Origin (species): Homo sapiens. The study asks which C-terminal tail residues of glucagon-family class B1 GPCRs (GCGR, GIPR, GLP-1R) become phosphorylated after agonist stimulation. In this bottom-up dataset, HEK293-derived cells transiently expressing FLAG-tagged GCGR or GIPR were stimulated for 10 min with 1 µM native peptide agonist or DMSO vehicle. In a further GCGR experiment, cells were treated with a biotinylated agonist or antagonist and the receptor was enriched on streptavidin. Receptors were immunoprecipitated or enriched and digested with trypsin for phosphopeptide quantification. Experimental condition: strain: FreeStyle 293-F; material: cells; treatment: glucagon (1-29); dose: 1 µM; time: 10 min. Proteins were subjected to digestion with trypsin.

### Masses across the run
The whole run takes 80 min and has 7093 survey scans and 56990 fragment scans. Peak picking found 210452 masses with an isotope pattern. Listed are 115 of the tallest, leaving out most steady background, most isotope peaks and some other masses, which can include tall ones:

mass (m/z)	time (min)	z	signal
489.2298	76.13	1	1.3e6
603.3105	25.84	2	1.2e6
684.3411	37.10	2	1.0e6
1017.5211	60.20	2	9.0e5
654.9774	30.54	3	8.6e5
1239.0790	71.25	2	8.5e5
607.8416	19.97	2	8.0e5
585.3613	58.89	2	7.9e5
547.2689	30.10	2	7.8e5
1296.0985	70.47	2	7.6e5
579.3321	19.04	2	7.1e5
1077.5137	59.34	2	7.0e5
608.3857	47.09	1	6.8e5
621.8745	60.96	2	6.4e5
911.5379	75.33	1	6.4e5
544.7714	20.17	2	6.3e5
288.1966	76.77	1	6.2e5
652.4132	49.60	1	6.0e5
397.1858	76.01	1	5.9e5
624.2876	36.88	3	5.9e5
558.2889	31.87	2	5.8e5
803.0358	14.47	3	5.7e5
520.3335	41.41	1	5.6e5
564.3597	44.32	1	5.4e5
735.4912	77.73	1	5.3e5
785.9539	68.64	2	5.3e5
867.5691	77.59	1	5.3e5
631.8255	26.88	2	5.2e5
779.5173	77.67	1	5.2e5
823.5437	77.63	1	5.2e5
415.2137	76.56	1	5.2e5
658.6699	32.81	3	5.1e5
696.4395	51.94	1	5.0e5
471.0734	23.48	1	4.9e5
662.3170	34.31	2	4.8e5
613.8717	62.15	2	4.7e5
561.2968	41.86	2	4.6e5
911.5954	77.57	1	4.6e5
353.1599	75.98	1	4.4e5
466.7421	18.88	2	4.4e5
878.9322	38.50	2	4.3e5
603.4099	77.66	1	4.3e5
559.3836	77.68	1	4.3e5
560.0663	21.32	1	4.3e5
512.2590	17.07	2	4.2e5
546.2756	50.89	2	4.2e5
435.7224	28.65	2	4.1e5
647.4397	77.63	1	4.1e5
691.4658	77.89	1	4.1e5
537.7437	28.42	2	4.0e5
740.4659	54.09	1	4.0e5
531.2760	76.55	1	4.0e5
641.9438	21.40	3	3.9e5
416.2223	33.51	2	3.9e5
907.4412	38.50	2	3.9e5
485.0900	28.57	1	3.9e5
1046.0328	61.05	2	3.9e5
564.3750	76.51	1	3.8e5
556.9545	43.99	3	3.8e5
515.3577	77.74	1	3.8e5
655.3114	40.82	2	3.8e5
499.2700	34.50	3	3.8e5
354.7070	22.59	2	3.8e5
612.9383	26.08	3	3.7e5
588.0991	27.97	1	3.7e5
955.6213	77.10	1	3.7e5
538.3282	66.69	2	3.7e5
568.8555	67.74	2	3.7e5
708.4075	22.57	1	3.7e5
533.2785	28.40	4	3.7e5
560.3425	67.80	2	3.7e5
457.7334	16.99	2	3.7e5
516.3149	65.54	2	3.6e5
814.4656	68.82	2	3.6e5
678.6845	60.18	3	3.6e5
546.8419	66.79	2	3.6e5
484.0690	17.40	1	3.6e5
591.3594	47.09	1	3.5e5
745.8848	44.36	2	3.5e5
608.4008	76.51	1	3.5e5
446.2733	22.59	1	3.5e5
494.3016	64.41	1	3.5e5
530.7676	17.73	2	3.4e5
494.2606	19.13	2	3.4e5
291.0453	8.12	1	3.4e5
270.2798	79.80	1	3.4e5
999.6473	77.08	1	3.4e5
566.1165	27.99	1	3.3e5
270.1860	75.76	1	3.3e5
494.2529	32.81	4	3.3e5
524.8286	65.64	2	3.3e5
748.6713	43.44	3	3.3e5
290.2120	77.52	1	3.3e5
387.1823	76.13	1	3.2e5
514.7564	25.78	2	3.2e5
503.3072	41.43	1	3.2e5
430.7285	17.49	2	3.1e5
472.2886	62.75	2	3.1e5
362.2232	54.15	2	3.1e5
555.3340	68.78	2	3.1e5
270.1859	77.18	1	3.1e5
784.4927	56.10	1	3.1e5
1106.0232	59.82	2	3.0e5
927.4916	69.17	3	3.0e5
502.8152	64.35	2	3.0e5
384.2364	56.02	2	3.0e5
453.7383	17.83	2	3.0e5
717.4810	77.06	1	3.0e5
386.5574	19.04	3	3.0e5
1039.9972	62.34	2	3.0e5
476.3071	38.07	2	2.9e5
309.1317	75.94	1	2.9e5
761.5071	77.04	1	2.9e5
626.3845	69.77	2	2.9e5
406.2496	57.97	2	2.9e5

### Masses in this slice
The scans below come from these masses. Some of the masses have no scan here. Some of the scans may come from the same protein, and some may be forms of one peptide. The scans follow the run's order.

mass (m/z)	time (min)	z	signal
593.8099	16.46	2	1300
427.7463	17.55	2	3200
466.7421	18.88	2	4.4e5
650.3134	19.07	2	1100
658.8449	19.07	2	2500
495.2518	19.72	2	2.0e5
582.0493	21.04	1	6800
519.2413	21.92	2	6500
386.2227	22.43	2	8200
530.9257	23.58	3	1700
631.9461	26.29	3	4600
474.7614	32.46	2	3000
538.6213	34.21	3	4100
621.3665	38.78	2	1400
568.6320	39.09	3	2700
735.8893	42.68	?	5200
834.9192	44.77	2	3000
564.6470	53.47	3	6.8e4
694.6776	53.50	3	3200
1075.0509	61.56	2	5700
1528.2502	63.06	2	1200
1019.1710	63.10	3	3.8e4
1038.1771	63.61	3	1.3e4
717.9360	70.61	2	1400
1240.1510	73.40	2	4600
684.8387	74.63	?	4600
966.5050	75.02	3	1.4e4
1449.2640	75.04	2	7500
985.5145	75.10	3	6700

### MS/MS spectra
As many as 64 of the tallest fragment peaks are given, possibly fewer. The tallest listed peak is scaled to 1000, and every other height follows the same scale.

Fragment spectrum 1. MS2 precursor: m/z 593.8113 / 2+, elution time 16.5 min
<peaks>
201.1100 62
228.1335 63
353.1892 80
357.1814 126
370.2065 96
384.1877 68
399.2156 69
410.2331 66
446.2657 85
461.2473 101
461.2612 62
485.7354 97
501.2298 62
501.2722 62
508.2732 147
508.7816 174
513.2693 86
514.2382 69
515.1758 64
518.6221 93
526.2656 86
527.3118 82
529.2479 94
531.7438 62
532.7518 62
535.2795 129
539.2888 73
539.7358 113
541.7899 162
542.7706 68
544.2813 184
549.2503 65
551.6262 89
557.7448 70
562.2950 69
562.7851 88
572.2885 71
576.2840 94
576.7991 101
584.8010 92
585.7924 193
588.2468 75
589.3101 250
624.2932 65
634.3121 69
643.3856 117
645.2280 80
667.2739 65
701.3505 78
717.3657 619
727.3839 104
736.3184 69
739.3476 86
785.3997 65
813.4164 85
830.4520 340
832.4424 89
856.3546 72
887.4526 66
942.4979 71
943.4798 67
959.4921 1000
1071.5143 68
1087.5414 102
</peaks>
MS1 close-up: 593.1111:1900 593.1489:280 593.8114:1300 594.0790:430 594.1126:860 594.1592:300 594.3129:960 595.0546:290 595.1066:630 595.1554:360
Leading candidate: VQELQQQSAR (0.99)
Protein: Myosin-14 (MYH14, Q7Z406)
Matched peaks: 461.2473 -> y4, 589.3101 -> y5, 717.3657 -> y6, 830.4520 -> y7, 959.4921 -> y8, 1087.5414 -> y9, 544.2813 -> y9²⁺, 228.1335 -> b2, 357.1814 -> b3, 572.2885 -> y5-NH3, 813.4164 -> y7-NH3, 535.2795 -> y9-H2O²⁺, 584.8010 -> p-H2O²⁺, 370.2065 -> internal LQQ

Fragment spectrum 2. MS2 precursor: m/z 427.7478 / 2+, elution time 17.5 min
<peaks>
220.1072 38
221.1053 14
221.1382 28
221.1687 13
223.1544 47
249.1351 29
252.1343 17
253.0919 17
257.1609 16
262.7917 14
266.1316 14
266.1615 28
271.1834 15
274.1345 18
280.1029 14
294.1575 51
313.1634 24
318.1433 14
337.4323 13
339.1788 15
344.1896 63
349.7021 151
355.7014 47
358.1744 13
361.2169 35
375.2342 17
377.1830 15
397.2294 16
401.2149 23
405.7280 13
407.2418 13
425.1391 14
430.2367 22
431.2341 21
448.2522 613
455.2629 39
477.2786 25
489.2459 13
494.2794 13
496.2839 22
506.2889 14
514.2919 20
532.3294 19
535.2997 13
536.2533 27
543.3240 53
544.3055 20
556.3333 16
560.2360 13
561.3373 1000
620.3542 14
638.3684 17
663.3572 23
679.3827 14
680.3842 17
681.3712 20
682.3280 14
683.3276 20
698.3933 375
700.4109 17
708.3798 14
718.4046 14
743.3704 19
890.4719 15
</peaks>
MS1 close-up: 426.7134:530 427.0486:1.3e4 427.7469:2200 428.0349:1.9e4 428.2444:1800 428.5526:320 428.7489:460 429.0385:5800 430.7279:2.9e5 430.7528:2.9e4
Leading candidate: [Carbamidomethyl]-VHISSVR (0.85); none of these (0.15)
Protein: Neurofilament light polypeptide (NEFL, P07196)
Matched peaks: 361.2169 -> y3, 448.2522 -> y4, 561.3373 -> y5, 698.3933 -> y6, 349.7021 -> y6²⁺, 294.1575 -> b2, 407.2418 -> b3, 494.2794 -> b4, 257.1609 -> y2-NH3, 344.1896 -> y3-NH3, 430.2367 -> y4-H2O, 543.3240 -> y5-H2O, 544.3055 -> y5-NH3, 681.3712 -> y6-NH3, 266.1615 -> a2

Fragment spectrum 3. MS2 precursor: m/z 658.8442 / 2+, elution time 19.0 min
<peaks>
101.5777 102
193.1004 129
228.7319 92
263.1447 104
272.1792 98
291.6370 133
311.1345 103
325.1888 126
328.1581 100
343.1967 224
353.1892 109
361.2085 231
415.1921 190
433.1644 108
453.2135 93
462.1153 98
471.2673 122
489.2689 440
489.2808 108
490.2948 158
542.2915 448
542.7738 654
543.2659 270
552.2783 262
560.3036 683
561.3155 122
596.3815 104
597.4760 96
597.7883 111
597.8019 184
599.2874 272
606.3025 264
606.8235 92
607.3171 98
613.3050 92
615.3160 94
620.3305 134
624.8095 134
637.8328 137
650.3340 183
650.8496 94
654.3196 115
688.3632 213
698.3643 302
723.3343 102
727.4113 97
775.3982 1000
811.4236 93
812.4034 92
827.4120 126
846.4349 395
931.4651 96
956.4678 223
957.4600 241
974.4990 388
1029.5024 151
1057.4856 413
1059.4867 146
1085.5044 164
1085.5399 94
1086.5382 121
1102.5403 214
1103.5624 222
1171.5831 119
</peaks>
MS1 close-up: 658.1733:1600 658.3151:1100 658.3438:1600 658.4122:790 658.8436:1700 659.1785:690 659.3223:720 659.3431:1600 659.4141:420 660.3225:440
Leading candidate: TLQQASQAQVDK (0.99)
Protein: Importin subunit beta-1 (KPNB1, Q14974)
Matched peaks: 361.2085 -> y3, 489.2689 -> y4, 560.3036 -> y5, 688.3632 -> y6, 775.3982 -> y7, 846.4349 -> y8, 974.4990 -> y9, 1102.5403 -> y10, 343.1967 -> b3, 542.2915 -> b5, 956.4678 -> b9, 957.4600 -> y9-NH3, 1085.5399 -> y10-NH3, 542.7738 -> y10-H2O²⁺, 543.2659 -> y10-NH3²⁺, 325.1888 -> b3-H2O, 650.3340 -> p-NH3²⁺, 415.1921 -> internal QQAS, 1086.5382 -> y10-NH3 isotope

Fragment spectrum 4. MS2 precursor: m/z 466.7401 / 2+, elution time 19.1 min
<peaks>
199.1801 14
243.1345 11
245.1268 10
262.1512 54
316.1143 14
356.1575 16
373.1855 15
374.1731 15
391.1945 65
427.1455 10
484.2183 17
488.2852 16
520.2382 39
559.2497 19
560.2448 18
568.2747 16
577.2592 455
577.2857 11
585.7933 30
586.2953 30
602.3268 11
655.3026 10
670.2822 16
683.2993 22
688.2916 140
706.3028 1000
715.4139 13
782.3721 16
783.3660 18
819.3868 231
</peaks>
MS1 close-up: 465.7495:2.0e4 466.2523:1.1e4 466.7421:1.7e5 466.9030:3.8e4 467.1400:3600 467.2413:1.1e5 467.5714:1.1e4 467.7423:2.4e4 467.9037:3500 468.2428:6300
Leading candidate: LLEGEESR (0.99)
Protein: Vimentin (VIM, P08670) (or a close relative)
Matched peaks: 262.1512 -> y2, 391.1945 -> y3, 520.2382 -> y4, 577.2592 -> y5, 706.3028 -> y6, 819.3868 -> y7, 245.1268 -> y2-NH3, 373.1855 -> y3-H2O, 559.2497 -> y5-H2O, 688.2916 -> y6-H2O, 199.1801 -> a2, 243.1345 -> internal LE, 316.1143 -> internal EGE

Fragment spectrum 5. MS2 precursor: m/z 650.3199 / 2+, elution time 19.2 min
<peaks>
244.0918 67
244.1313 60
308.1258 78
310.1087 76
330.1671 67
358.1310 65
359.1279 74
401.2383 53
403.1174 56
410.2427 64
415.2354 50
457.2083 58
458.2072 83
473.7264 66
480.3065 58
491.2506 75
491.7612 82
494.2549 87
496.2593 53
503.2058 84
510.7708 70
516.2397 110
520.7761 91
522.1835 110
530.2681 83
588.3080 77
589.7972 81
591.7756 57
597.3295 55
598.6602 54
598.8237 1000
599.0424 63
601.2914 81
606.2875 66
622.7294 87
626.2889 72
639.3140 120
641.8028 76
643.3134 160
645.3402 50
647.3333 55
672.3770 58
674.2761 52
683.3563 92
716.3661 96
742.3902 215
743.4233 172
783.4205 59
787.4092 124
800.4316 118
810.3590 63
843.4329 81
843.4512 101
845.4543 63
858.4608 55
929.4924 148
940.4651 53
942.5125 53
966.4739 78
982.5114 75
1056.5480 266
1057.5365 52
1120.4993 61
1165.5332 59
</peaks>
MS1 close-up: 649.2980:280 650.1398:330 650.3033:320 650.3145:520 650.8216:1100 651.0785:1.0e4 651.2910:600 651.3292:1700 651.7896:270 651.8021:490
Leading candidate: [Carbamidomethyl]-GENVTVENQPR (0.65); GE[Carbamidomethyl]NVTVENQPR (0.05); none of these (0.30)
Same sequence; the site is what is uncertain.
Protein: Exocyst complex component 4 (EXOC4, Q96A65), if the peptide is right
Matched peaks (best match): 643.3134 -> y5, 742.3902 -> y6, 843.4329 -> y7, 942.5125 -> y8, 1056.5480 -> y9, 244.0918 -> b2, 358.1310 -> b3, 457.2083 -> b4, 626.2889 -> y5-NH3, 639.3140 -> b6-H2O, 641.8028 -> p-NH3²⁺

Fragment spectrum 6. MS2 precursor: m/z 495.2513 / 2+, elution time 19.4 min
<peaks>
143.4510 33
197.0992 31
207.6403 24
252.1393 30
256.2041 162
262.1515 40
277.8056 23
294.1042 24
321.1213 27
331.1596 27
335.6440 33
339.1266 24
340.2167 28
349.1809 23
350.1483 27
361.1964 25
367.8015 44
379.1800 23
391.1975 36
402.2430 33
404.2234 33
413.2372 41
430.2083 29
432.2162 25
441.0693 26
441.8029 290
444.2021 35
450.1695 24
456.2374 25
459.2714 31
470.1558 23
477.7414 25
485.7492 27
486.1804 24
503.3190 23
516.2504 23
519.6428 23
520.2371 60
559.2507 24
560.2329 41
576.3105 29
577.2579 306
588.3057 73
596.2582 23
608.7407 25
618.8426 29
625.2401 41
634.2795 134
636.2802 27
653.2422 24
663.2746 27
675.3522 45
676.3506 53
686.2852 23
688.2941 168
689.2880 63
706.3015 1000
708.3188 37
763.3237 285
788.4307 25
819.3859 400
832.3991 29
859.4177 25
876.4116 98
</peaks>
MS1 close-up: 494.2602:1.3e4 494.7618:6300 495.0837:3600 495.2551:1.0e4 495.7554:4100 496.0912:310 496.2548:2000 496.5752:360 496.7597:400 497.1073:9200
Against scan 4, the neutral mass is about 57.02 Da heavier. Shared peaks include scan 4's y2, y3, y4, y5, y6 and y7.
Leading candidate: [Carbamidomethyl]-LLEGEESR (0.75); none of these (0.25)
Protein: Vimentin (VIM, P08670) (or a close relative), if the peptide is right
Matched peaks: 262.1515 -> y2, 391.1975 -> y3, 520.2371 -> y4, 577.2579 -> y5, 706.3015 -> y6, 819.3859 -> y7, 413.2372 -> b3, 559.2507 -> y5-H2O, 560.2329 -> y5-NH3, 688.2941 -> y6-H2O, 256.2041 -> a2

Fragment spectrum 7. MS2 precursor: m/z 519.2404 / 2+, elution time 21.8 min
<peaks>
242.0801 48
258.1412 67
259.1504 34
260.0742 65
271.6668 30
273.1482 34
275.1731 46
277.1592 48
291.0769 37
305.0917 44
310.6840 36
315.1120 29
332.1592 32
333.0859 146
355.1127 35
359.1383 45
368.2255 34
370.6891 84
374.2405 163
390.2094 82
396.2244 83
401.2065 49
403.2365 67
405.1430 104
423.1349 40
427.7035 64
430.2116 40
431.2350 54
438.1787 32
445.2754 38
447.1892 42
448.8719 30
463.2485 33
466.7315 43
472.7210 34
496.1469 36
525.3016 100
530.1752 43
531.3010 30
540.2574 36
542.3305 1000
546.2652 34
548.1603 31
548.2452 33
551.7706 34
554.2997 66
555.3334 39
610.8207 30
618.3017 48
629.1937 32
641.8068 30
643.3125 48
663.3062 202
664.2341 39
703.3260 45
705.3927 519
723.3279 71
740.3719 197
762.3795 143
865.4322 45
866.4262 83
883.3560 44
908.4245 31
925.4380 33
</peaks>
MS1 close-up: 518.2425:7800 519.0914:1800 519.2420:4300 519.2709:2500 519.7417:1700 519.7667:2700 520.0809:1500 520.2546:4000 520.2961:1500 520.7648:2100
Leading candidate: [Carbamidomethyl]-DC[Carbamidomethyl]YPAVQK (0.85); none of these (0.15)
Protein: Importin subunit beta-1 (KPNB1, Q14974)
Matched peaks: 275.1731 -> y2, 374.2405 -> y3, 445.2754 -> y4, 542.3305 -> y5, 271.6668 -> y5²⁺, 705.3927 -> y6, 865.4322 -> y7, 333.0859 -> b2, 496.1469 -> b3, 664.2341 -> b5, 258.1412 -> y2-NH3, 525.3016 -> y5-NH3, 305.0917 -> a2, 332.1592 -> internal YPA, 396.2244 -> internal PAVQ

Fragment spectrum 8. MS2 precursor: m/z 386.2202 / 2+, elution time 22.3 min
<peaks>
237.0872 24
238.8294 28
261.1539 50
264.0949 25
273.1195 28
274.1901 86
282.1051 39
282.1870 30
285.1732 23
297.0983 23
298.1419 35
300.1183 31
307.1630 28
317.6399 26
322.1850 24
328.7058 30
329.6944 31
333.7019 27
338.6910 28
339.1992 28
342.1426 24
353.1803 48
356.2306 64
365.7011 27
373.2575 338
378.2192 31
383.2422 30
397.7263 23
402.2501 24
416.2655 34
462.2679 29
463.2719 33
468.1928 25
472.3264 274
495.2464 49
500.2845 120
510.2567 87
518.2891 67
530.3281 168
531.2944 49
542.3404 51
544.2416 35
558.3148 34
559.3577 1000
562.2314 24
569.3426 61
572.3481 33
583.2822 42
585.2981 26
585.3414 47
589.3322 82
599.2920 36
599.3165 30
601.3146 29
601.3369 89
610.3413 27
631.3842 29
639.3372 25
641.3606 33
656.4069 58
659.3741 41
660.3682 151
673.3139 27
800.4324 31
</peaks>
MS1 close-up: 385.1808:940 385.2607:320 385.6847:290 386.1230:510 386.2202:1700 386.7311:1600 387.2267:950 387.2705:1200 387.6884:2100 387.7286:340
Leading candidate: DPSVVVR (0.99)
Protein: Importin subunit beta-1 (KPNB1, Q14974)
Matched peaks: 274.1901 -> y2, 373.2575 -> y3, 472.3264 -> y4, 559.3577 -> y5, 656.4069 -> y6, 328.7058 -> y6²⁺, 300.1183 -> b3, 356.2306 -> y3-NH3, 542.3404 -> y5-NH3, 282.1051 -> b3-H2O

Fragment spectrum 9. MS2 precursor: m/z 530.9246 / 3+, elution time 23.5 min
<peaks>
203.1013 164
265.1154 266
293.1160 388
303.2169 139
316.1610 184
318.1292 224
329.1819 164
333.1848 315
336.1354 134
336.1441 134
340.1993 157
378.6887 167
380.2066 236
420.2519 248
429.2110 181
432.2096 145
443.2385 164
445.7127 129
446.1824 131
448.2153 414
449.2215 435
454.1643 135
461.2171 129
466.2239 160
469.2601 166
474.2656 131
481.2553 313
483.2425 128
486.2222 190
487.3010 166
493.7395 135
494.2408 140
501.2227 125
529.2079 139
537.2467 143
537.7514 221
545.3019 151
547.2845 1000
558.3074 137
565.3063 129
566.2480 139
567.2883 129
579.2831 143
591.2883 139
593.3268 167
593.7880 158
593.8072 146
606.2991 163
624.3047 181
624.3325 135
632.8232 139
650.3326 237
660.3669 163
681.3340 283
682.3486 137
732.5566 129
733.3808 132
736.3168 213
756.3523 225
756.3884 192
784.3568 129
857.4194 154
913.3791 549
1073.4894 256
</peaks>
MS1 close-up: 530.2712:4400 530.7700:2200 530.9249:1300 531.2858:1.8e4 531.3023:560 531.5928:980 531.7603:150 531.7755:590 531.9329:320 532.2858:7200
Leading candidate: ETARPSC[Carbamidomethyl]EIVDGTR (0.90)
Protein: Golgi-specific brefeldin A-resistance guanine nucleotide exchange factor 1 (GBF1, Q92538)
Matched peaks: 333.1848 -> y3, 448.2153 -> y4, 547.2845 -> y5, 660.3669 -> y6, 316.1610 -> y3-NH3, 466.2239 -> y8-H2O²⁺, 624.3047 -> b6-H2O, 913.3791 -> b8-H2O, 203.1013 -> a2, 501.2227 -> internal RPSC[Carbamidomethyl]

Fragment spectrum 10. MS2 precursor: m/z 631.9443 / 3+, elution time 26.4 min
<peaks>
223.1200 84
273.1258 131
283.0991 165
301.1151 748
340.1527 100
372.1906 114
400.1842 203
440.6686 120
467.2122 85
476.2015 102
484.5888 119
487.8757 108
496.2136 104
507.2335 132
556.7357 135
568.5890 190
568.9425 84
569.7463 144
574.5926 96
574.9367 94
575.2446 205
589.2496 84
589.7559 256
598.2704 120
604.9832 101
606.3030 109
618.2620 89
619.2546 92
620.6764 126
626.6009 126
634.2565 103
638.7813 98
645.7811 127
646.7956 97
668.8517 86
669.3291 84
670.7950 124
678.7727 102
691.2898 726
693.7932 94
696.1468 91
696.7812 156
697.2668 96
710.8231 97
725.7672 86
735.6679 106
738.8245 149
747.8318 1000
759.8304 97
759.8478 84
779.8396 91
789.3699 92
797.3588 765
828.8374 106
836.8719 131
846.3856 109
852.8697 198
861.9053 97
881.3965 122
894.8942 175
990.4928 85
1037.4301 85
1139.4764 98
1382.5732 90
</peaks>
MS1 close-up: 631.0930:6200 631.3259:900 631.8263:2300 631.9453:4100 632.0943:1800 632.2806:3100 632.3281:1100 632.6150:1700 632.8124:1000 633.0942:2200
Leading candidate: DGQVINETSQH[Carbamidomethyl]HDDLE (0.15); DGQVINETSQHH[Carbamidomethyl]DDLE (0.15); none of these (0.70)
Same sequence; the site is what is uncertain.
Protein: Vimentin (VIM, P08670), if the peptide is right
Matched peaks (best match): 1037.4301 -> y8, 569.7463 -> y9²⁺, 634.2565 -> y10²⁺, 691.2898 -> y11²⁺, 747.8318 -> y12²⁺, 797.3588 -> y13²⁺, 301.1151 -> b3, 400.1842 -> b4, 759.8304 -> b13²⁺, 738.8245 -> y12-H2O²⁺, 852.8697 -> y14-NH3²⁺, 881.3965 -> y15-NH3²⁺, 283.0991 -> b3-H2O, 693.7932 -> b12-NH3²⁺, 372.1906 -> a4

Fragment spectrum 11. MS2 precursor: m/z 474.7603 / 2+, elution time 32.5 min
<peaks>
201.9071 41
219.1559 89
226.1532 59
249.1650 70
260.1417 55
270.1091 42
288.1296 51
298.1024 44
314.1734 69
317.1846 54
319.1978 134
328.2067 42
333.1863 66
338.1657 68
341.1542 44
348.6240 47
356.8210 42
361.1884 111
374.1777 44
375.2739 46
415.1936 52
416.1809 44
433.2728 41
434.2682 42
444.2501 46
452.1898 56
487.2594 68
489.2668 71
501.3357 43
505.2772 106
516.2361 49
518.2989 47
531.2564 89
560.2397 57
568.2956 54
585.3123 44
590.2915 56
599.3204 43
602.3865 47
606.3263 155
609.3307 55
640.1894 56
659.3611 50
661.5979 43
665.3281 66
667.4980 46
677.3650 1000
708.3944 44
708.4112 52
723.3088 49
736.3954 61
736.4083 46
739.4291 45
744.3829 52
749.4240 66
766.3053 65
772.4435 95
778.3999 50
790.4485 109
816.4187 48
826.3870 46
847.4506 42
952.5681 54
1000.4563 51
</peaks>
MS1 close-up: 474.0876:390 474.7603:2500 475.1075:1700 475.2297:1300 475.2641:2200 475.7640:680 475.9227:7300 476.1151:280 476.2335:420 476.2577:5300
Leading candidate: [Carbamidomethyl]-TLATWATK (0.70); none of these (0.30)
Protein: Importin subunit beta-1 (KPNB1, Q14974), if the peptide is right
Matched peaks: 319.1978 -> y3, 505.2772 -> y4, 606.3263 -> y5, 677.3650 -> y6, 790.4485 -> y7, 444.2501 -> b4, 659.3611 -> y6-H2O, 772.4435 -> y7-H2O

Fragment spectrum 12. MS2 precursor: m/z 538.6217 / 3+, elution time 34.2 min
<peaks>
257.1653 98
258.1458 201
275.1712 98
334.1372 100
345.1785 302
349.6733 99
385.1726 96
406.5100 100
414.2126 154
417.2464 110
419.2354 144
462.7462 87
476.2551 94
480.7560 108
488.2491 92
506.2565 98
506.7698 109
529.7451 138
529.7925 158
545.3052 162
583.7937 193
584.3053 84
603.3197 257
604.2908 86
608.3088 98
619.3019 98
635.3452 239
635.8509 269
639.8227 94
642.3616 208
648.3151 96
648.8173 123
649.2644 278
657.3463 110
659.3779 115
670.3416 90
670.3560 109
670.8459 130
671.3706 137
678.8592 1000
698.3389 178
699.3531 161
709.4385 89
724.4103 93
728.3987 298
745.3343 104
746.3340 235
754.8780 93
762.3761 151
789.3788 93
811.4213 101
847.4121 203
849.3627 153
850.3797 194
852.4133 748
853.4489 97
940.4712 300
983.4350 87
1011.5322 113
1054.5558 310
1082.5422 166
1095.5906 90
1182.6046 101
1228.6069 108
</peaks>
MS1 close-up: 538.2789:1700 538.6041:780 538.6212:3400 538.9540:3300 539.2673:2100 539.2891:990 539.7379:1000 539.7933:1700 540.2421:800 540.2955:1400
Leading candidate: [Carbamidomethyl]-TVSPDRLELEAAQK (0.35); none of these (0.65)
Protein: Importin subunit beta-1 (KPNB1, Q14974), if the peptide is right
Matched peaks: 275.1712 -> y2, 417.2464 -> y4, 659.3779 -> y6, 635.3452 -> y11²⁺, 678.8592 -> y12²⁺, 728.3987 -> y13²⁺, 258.1458 -> b2, 345.1785 -> b3, 670.3416 -> b12²⁺, 635.8509 -> y11²⁺ isotope, 670.8459 -> b12²⁺ isotope

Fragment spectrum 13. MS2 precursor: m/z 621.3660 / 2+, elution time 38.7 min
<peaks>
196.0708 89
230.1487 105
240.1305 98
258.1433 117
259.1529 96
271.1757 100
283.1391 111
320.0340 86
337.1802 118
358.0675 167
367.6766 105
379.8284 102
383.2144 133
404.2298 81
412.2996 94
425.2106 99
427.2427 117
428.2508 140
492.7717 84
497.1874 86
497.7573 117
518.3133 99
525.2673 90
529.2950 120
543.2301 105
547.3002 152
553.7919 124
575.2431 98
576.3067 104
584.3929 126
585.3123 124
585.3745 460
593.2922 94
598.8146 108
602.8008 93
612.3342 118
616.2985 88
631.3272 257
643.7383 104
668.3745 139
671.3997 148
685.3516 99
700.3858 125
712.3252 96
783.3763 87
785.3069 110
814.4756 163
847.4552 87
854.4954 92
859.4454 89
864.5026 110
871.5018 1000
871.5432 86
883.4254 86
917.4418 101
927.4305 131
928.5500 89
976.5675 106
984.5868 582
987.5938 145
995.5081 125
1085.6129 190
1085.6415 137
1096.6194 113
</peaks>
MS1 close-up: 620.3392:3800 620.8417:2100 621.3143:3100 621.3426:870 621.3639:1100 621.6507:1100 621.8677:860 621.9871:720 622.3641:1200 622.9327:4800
Leading candidate: [Carbamidomethyl]-VTLGTQPTVLR (0.90)
Protein: DNA damage-binding protein 1 (DDB1, Q16531)
Matched peaks: 585.3745 -> y5, 814.4756 -> y7, 871.5018 -> y8, 984.5868 -> y9, 1085.6415 -> y10, 258.1433 -> b2, 428.2508 -> b4, 529.2950 -> b5, 271.1757 -> y2-NH3, 427.2427 -> y8-H2O²⁺, 240.1305 -> b2-H2O, 230.1487 -> a2

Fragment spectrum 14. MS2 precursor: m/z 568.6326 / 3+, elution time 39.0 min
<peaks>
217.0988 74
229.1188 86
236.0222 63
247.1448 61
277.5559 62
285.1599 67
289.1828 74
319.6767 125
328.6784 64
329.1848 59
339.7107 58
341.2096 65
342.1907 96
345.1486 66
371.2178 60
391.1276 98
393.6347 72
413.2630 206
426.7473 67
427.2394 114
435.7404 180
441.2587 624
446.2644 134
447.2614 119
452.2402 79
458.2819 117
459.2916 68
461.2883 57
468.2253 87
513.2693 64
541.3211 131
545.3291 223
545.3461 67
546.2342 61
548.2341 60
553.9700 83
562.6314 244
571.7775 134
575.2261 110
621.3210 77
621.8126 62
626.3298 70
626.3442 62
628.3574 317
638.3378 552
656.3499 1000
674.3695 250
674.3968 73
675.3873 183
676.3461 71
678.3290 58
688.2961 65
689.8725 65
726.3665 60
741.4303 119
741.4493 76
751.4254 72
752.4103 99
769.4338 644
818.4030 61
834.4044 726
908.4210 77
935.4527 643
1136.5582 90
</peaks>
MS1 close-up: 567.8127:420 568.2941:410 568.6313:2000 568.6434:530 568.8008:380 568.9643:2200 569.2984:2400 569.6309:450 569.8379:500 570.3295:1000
Leading candidate: [Carbamidomethyl]-RQVQSLTC[Carbamidomethyl]EVDALK (0.75); none of these (0.25)
Protein: Vimentin (VIM, P08670), if the peptide is right
Matched peaks: 446.2644 -> y4, 545.3291 -> y5, 674.3695 -> y6, 834.4044 -> y7, 935.4527 -> y8, 468.2253 -> y8²⁺, 342.1907 -> b2, 441.2587 -> b3, 285.1599 -> b4²⁺, 656.3499 -> b5, 328.6784 -> b5²⁺, 769.4338 -> b6, 435.7404 -> b7²⁺, 638.3378 -> b5-H2O, 319.6767 -> b5-H2O²⁺, 751.4254 -> b6-H2O, 752.4103 -> b6-NH3, 571.7775 -> b9-NH3²⁺, 678.3290 -> b11-H2O²⁺, 413.2630 -> a3, 628.3574 -> a5, 562.6314 -> p-H2O³⁺, 229.1188 -> internal EV, 329.1848 -> internal QSL, 391.1276 -> internal TC[Carbamidomethyl]E

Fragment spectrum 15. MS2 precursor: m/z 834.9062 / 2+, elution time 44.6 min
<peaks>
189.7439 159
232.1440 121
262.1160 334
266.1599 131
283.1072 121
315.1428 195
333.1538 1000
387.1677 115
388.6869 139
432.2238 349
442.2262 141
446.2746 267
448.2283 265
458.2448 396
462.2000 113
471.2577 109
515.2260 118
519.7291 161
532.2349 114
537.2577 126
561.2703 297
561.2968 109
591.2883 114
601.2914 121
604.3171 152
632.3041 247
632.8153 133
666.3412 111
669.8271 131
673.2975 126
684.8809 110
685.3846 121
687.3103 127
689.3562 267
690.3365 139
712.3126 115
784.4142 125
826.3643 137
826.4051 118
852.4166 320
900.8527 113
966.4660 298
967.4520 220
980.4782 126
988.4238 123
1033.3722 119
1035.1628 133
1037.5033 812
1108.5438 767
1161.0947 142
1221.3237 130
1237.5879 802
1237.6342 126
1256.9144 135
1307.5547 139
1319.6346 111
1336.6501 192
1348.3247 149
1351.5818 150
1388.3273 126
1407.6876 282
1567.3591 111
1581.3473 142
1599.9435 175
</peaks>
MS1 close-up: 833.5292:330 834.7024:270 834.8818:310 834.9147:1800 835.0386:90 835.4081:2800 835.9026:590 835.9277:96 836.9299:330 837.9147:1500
Leading candidate: NFAVEAANYQDTIGR (0.99)
Protein: Vimentin (VIM, P08670)
Matched peaks: 232.1440 -> y2, 446.2746 -> y4, 561.2968 -> y5, 689.3562 -> y6, 852.4166 -> y7, 966.4660 -> y8, 1037.5033 -> y9, 1108.5438 -> y10, 1237.5879 -> y11, 1336.6501 -> y12, 1407.6876 -> y13, 262.1160 -> b2, 333.1538 -> b3, 432.2238 -> b4, 561.2703 -> b5, 632.3041 -> b6, 1319.6346 -> y12-NH3, 315.1428 -> b3-H2O, 1307.5547 -> b12-NH3, 826.4051 -> p-NH3²⁺

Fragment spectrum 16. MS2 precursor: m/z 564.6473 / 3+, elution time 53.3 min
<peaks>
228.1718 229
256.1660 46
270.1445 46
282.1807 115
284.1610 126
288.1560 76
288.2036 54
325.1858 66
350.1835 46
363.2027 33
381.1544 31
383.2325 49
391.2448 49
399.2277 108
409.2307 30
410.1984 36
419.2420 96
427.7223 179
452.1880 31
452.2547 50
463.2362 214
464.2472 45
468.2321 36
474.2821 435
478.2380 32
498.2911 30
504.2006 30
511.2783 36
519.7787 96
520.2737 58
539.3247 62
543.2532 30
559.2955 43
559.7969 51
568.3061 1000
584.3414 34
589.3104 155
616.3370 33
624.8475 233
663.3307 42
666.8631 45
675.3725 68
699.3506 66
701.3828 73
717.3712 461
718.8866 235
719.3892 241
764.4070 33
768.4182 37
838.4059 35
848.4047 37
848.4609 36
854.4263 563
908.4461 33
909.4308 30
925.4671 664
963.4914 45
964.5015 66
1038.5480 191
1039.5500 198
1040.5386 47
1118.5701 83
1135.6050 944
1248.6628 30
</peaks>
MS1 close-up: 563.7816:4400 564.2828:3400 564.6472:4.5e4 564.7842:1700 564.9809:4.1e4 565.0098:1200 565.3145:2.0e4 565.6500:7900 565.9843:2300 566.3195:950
Leading candidate: no peptide assigned

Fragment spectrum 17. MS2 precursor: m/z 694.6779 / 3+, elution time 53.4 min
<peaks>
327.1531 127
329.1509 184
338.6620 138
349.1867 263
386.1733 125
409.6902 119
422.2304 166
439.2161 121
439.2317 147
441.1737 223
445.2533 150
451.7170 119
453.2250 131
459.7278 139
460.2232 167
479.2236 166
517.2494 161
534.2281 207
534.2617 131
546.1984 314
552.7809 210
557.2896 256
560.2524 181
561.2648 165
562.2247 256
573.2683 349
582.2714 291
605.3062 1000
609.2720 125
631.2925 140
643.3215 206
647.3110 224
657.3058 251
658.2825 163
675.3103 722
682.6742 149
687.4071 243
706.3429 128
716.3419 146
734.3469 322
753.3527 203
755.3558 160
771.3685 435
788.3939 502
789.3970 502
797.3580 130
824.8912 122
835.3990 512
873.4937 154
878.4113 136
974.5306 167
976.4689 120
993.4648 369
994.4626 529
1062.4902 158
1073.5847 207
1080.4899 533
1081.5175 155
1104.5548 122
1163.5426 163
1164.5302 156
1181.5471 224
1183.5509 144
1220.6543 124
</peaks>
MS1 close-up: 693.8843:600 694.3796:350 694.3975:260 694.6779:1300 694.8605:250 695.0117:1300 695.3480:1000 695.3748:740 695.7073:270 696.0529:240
Leading candidate: no reliable match

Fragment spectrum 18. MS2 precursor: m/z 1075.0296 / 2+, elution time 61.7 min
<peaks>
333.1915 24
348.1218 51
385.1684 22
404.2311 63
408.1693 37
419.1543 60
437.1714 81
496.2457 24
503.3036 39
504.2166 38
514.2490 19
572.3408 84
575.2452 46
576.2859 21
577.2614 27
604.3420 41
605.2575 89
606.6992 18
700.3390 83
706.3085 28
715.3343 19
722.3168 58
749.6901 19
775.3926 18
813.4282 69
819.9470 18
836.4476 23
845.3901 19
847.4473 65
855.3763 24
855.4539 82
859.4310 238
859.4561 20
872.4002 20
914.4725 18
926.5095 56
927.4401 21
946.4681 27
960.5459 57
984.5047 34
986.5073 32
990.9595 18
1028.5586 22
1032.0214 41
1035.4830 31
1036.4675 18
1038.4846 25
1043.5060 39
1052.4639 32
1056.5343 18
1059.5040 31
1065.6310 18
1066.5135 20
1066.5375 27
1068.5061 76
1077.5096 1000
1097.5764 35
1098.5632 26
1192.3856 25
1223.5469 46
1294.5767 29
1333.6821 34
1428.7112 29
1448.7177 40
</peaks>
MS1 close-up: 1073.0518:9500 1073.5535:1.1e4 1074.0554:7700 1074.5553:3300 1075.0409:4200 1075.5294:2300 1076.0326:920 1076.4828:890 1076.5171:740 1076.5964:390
Leading candidate: DAAVM[Oxidation]AFGC[Carbamidomethyl]ILEGPEPSQLK (0.85); none of these (0.15)
Protein: Importin subunit beta-1 (KPNB1, Q14974)
Matched peaks: 572.3408 -> y5, 855.4539 -> y8, 984.5047 -> y9, 1097.5764 -> y10, 946.4681 -> y17²⁺, 504.2166 -> b5, 575.2452 -> b6, 722.3168 -> b7, 1052.4639 -> b10, 1294.5767 -> b12, 914.4725 -> y17-CH4SO²⁺, 1066.5135 -> p-NH3²⁺

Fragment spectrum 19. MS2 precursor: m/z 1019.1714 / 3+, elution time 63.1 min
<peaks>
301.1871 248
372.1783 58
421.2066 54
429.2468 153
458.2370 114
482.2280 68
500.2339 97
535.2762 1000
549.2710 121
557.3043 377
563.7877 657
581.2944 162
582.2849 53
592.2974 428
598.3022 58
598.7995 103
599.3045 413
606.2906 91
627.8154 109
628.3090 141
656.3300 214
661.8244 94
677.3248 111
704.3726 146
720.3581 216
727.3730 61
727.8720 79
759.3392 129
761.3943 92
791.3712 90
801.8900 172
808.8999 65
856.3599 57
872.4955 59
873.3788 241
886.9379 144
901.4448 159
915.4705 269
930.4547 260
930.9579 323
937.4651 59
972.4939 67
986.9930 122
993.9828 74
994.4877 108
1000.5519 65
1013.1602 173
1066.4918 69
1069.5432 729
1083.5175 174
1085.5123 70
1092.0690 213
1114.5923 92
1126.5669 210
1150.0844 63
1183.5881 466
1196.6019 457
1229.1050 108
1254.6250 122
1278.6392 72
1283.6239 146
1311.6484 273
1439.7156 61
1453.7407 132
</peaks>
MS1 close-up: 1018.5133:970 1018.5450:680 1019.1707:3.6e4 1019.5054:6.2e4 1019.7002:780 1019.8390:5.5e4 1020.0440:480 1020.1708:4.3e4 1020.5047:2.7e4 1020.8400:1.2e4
Leading candidate: ELEQVC[Carbamidomethyl]NPIISGLYQGAGGPGPGGFGAQGPK (0.99)
Protein: Heat shock 70 kDa protein 1A (HSPA1A, P0DMV8)
Matched peaks: 301.1871 -> y3, 429.2468 -> y4, 557.3043 -> y6, 704.3726 -> y7, 761.3943 -> y8, 915.4705 -> y10, 458.2370 -> y10²⁺, 972.4939 -> y11, 1069.5432 -> y12, 535.2762 -> y12²⁺, 1126.5669 -> y13, 563.7877 -> y13²⁺, 1183.5881 -> y14, 592.2974 -> y14²⁺, 1254.6250 -> y15, 627.8154 -> y15²⁺, 1311.6484 -> y16, 656.3300 -> y16²⁺, 1439.7156 -> y17, 720.3581 -> y17²⁺, 801.8900 -> y18²⁺, 886.9379 -> y20²⁺, 930.4547 -> y21²⁺, 986.9930 -> y22²⁺, 1092.0690 -> y24²⁺, 1229.1050 -> y26²⁺, 1278.6392 -> y27²⁺, 372.1783 -> b3, 500.2339 -> b4, 599.3045 -> b5, 759.3392 -> b6, 873.3788 -> b7, 1083.5175 -> b9, 1196.6019 -> b10, 1283.6239 -> b11, 1453.7407 -> b13, 482.2280 -> b4-H2O, 581.2944 -> b5-H2O, 582.2849 -> b5-NH3, 856.3599 -> b7-NH3, 1066.4918 -> b9-NH3, 1013.1602 -> p-H2O³⁺, 421.2066 -> internal SGLY, 930.9579 -> y21²⁺ isotope

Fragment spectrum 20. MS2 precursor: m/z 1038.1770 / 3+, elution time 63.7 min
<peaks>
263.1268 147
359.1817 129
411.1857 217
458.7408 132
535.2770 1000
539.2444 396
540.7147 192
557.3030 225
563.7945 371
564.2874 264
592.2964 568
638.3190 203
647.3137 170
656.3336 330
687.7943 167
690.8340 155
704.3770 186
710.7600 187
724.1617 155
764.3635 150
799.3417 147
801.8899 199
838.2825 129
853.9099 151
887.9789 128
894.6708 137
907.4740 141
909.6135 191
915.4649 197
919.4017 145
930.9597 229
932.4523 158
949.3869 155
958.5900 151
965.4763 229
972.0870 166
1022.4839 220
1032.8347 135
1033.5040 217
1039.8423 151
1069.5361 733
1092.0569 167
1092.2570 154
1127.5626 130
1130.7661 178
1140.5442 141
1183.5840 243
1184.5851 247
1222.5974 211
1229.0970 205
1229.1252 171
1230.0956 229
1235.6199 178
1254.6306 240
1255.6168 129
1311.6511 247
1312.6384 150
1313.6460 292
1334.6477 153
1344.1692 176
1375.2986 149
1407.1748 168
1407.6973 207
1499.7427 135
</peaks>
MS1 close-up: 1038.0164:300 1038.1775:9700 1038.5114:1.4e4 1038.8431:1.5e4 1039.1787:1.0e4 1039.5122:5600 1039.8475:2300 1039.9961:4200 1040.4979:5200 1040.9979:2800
Leading candidate: ELE[Carbamidomethyl]QVC[Carbamidomethyl]NPIISGLYQGAGGPGPGGFGAQGPK (0.10); [Carbamidomethyl]-ELEQVC[Carbamidomethyl]NPIISGLYQGAGGPGPGGFGAQGPK (0.10); E[Carbamidomethyl]LEQVC[Carbamidomethyl]NPIISGLYQGAGGPGPGGFGAQGPK (0.10); none of these (0.70)
Same sequence; the site is what is uncertain.
Protein: Heat shock 70 kDa protein 1A (HSPA1A, P0DMV8), if the peptide is right
Matched peaks (best match): 557.3030 -> y6, 704.3770 -> y7, 915.4649 -> y10, 1069.5361 -> y12, 535.2770 -> y12²⁺, 563.7945 -> y13²⁺, 1183.5840 -> y14, 592.2964 -> y14²⁺, 1254.6306 -> y15, 1311.6511 -> y16, 801.8899 -> y18²⁺, 1092.0569 -> y24²⁺, 1229.0970 -> y26²⁺, 656.3336 -> b5, 1140.5442 -> b9, 411.1857 -> b3-H2O, 539.2444 -> b4-H2O, 638.3190 -> b5-H2O, 799.3417 -> b6-NH3, 1235.6199 -> b10-H2O, 1184.5851 -> y14 isotope

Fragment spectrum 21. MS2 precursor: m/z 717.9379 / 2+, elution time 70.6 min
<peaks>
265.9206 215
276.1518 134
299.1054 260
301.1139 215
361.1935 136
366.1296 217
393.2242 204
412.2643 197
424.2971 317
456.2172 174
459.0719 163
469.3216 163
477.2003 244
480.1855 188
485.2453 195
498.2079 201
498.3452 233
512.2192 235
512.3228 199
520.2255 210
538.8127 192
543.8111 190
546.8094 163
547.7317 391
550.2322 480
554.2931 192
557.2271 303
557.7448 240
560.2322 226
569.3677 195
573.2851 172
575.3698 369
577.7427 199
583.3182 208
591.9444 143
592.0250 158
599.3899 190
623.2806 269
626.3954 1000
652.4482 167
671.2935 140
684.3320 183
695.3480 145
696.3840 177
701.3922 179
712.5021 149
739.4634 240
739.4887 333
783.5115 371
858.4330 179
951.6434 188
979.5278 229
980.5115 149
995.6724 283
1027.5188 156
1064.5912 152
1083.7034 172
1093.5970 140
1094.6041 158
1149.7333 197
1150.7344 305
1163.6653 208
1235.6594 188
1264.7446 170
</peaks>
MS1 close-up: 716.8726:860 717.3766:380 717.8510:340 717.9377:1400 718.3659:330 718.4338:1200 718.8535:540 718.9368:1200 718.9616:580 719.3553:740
Leading candidate: [Carbamidomethyl]-IDPTVLLGALPLR (0.85); none of these (0.15)
Protein: Phosphatidylglycerophosphatase and protein-tyrosine phosphatase 1 (PTPMT1, Q8WUK0)
Matched peaks: 498.3452 -> y4, 569.3677 -> y5, 626.3954 -> y6, 739.4887 -> y7, 951.6434 -> y9, 1149.7333 -> y11, 575.3698 -> y11²⁺, 1264.7446 -> y12, 583.3182 -> b5, 696.3840 -> b6

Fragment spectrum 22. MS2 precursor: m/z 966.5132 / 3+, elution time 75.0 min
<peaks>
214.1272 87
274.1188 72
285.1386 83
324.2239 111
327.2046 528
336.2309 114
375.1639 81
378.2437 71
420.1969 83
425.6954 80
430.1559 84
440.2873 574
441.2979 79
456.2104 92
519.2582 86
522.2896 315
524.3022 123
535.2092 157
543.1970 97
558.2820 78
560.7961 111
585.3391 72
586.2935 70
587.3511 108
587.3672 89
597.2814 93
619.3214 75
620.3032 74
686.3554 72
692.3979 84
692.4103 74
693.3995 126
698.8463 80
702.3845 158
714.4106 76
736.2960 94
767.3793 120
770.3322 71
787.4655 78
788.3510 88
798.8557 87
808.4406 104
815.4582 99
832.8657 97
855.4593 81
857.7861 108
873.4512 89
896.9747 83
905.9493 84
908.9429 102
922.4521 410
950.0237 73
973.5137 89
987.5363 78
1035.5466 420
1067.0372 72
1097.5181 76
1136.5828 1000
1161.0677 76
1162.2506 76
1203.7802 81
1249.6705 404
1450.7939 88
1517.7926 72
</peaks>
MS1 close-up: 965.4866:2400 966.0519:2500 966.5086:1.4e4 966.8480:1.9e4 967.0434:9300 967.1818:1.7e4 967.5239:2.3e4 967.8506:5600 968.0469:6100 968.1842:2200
Leading candidate: NVLIFDLGGGTFDVSILTIDDGIFEVK (0.90)
Protein: Heat shock 70 kDa protein 1A (HSPA1A, P0DMV8)
Matched peaks: 522.2896 -> y4, 692.3979 -> y6, 922.4521 -> y8, 1035.5466 -> y9, 1136.5828 -> y10, 1249.6705 -> y11, 327.2046 -> b3, 440.2873 -> b4, 587.3511 -> b5, 702.3845 -> b6, 815.4582 -> b7, 896.9747 -> y16-H2O²⁺, 855.4593 -> b8-NH3

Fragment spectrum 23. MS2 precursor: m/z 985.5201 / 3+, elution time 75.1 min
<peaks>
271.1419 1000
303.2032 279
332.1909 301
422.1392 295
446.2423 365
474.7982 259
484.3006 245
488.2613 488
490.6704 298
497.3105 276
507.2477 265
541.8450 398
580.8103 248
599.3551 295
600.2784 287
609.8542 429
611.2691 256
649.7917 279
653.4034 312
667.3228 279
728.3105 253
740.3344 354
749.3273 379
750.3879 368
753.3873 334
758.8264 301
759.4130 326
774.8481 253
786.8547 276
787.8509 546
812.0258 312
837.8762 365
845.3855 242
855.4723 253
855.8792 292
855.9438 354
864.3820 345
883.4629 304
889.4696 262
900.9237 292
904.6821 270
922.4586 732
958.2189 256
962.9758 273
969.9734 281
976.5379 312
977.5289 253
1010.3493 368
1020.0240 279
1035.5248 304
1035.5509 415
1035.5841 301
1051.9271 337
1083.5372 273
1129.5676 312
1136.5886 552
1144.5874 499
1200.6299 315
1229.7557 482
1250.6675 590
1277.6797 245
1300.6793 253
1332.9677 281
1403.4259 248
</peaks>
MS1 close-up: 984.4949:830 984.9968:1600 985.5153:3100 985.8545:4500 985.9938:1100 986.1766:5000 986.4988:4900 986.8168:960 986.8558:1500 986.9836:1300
Leading candidate: [Carbamidomethyl]-NVLIFDLGGGTFDVSILTIDDGIFEVK (0.35); none of these (0.65)
Protein: Heat shock 70 kDa protein 1A (HSPA1A, P0DMV8), if the peptide is right
Matched peaks: 922.4586 -> y8, 1035.5248 -> y9, 1136.5886 -> y10, 271.1419 -> b2, 497.3105 -> b4, 759.4130 -> b6, 1144.5874 -> b11, 855.4723 -> b7-NH3

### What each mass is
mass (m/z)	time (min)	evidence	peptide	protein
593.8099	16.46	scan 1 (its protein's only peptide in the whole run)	VQELQQQSAR	MYH14 (rests on one peptide)
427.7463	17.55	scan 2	[Carbamidomethyl]-VHISSVR	NEFL
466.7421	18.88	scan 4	LLEGEESR	VIM (or a close relative)
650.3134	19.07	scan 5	[Carbamidomethyl]-GENVTVENQPR (uncertain)	EXOC4, if the peptide is right
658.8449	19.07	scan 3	TLQQASQAQVDK	KPNB1
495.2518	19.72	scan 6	[Carbamidomethyl]-LLEGEESR (uncertain)	VIM (or a close relative), if the peptide is right
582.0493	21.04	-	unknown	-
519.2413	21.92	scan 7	[Carbamidomethyl]-DC[Carbamidomethyl]YPAVQK	KPNB1
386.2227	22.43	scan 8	DPSVVVR	KPNB1
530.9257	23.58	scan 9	ETARPSC[Carbamidomethyl]EIVDGTR	GBF1
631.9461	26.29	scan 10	DGQVINETSQH[Carbamidomethyl]HDDLE (only a guess)	VIM, if the peptide is right
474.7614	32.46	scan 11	[Carbamidomethyl]-TLATWATK (uncertain)	KPNB1, if the peptide is right
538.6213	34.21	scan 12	[Carbamidomethyl]-TVSPDRLELEAAQK (only a guess)	KPNB1, if the peptide is right
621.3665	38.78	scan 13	[Carbamidomethyl]-VTLGTQPTVLR	DDB1
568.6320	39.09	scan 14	[Carbamidomethyl]-RQVQSLTC[Carbamidomethyl]EVDALK (uncertain)	VIM, if the peptide is right
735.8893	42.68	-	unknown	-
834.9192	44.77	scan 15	NFAVEAANYQDTIGR	VIM
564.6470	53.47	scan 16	unknown	-
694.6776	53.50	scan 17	unknown	-
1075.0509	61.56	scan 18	DAAVM[Oxidation]AFGC[Carbamidomethyl]ILEGPEPSQLK	KPNB1
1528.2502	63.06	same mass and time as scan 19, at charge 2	ELEQVC[Carbamidomethyl]NPIISGLYQGAGGPGPGGFGAQGPK	HSPA1A
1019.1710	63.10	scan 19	ELEQVC[Carbamidomethyl]NPIISGLYQGAGGPGPGGFGAQGPK	HSPA1A
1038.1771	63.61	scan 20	ELE[Carbamidomethyl]QVC[Carbamidomethyl]NPIISGLYQGAGGPGPGGFGAQGPK (only a guess)	HSPA1A, if the peptide is right
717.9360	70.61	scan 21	[Carbamidomethyl]-IDPTVLLGALPLR	PTPMT1
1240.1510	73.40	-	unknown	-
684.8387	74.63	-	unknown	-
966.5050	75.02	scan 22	NVLIFDLGGGTFDVSILTIDDGIFEVK	HSPA1A
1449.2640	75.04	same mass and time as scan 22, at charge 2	NVLIFDLGGGTFDVSILTIDDGIFEVK	HSPA1A
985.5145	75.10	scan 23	[Carbamidomethyl]-NVLIFDLGGGTFDVSILTIDDGIFEVK (only a guess)	HSPA1A, if the peptide is right

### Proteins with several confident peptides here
- Scans 3, 7, 8 and 18: 4 peptides of Importin subunit beta-1 (KPNB1, Q14974). These scans cover residues 384-403, 419-425, 542-549 and 738-749 of its 876 residues. Scans 11 and 12 may belong here too.
- Scans 4 and 15: 2 peptides of Vimentin (VIM, P08670). These scans cover residues 350-364 and 403-410 of its 466 residues. 1 of the peptides could also come from a close relative. Scans 6, 10 and 14 may belong here too.
- Scans 19 and 22: 2 peptides of Heat shock 70 kDa protein 1A (HSPA1A, P0DMV8). These scans cover residues 194-220 and 598-628 of its 641 residues. Scans 20 and 23 may belong here too.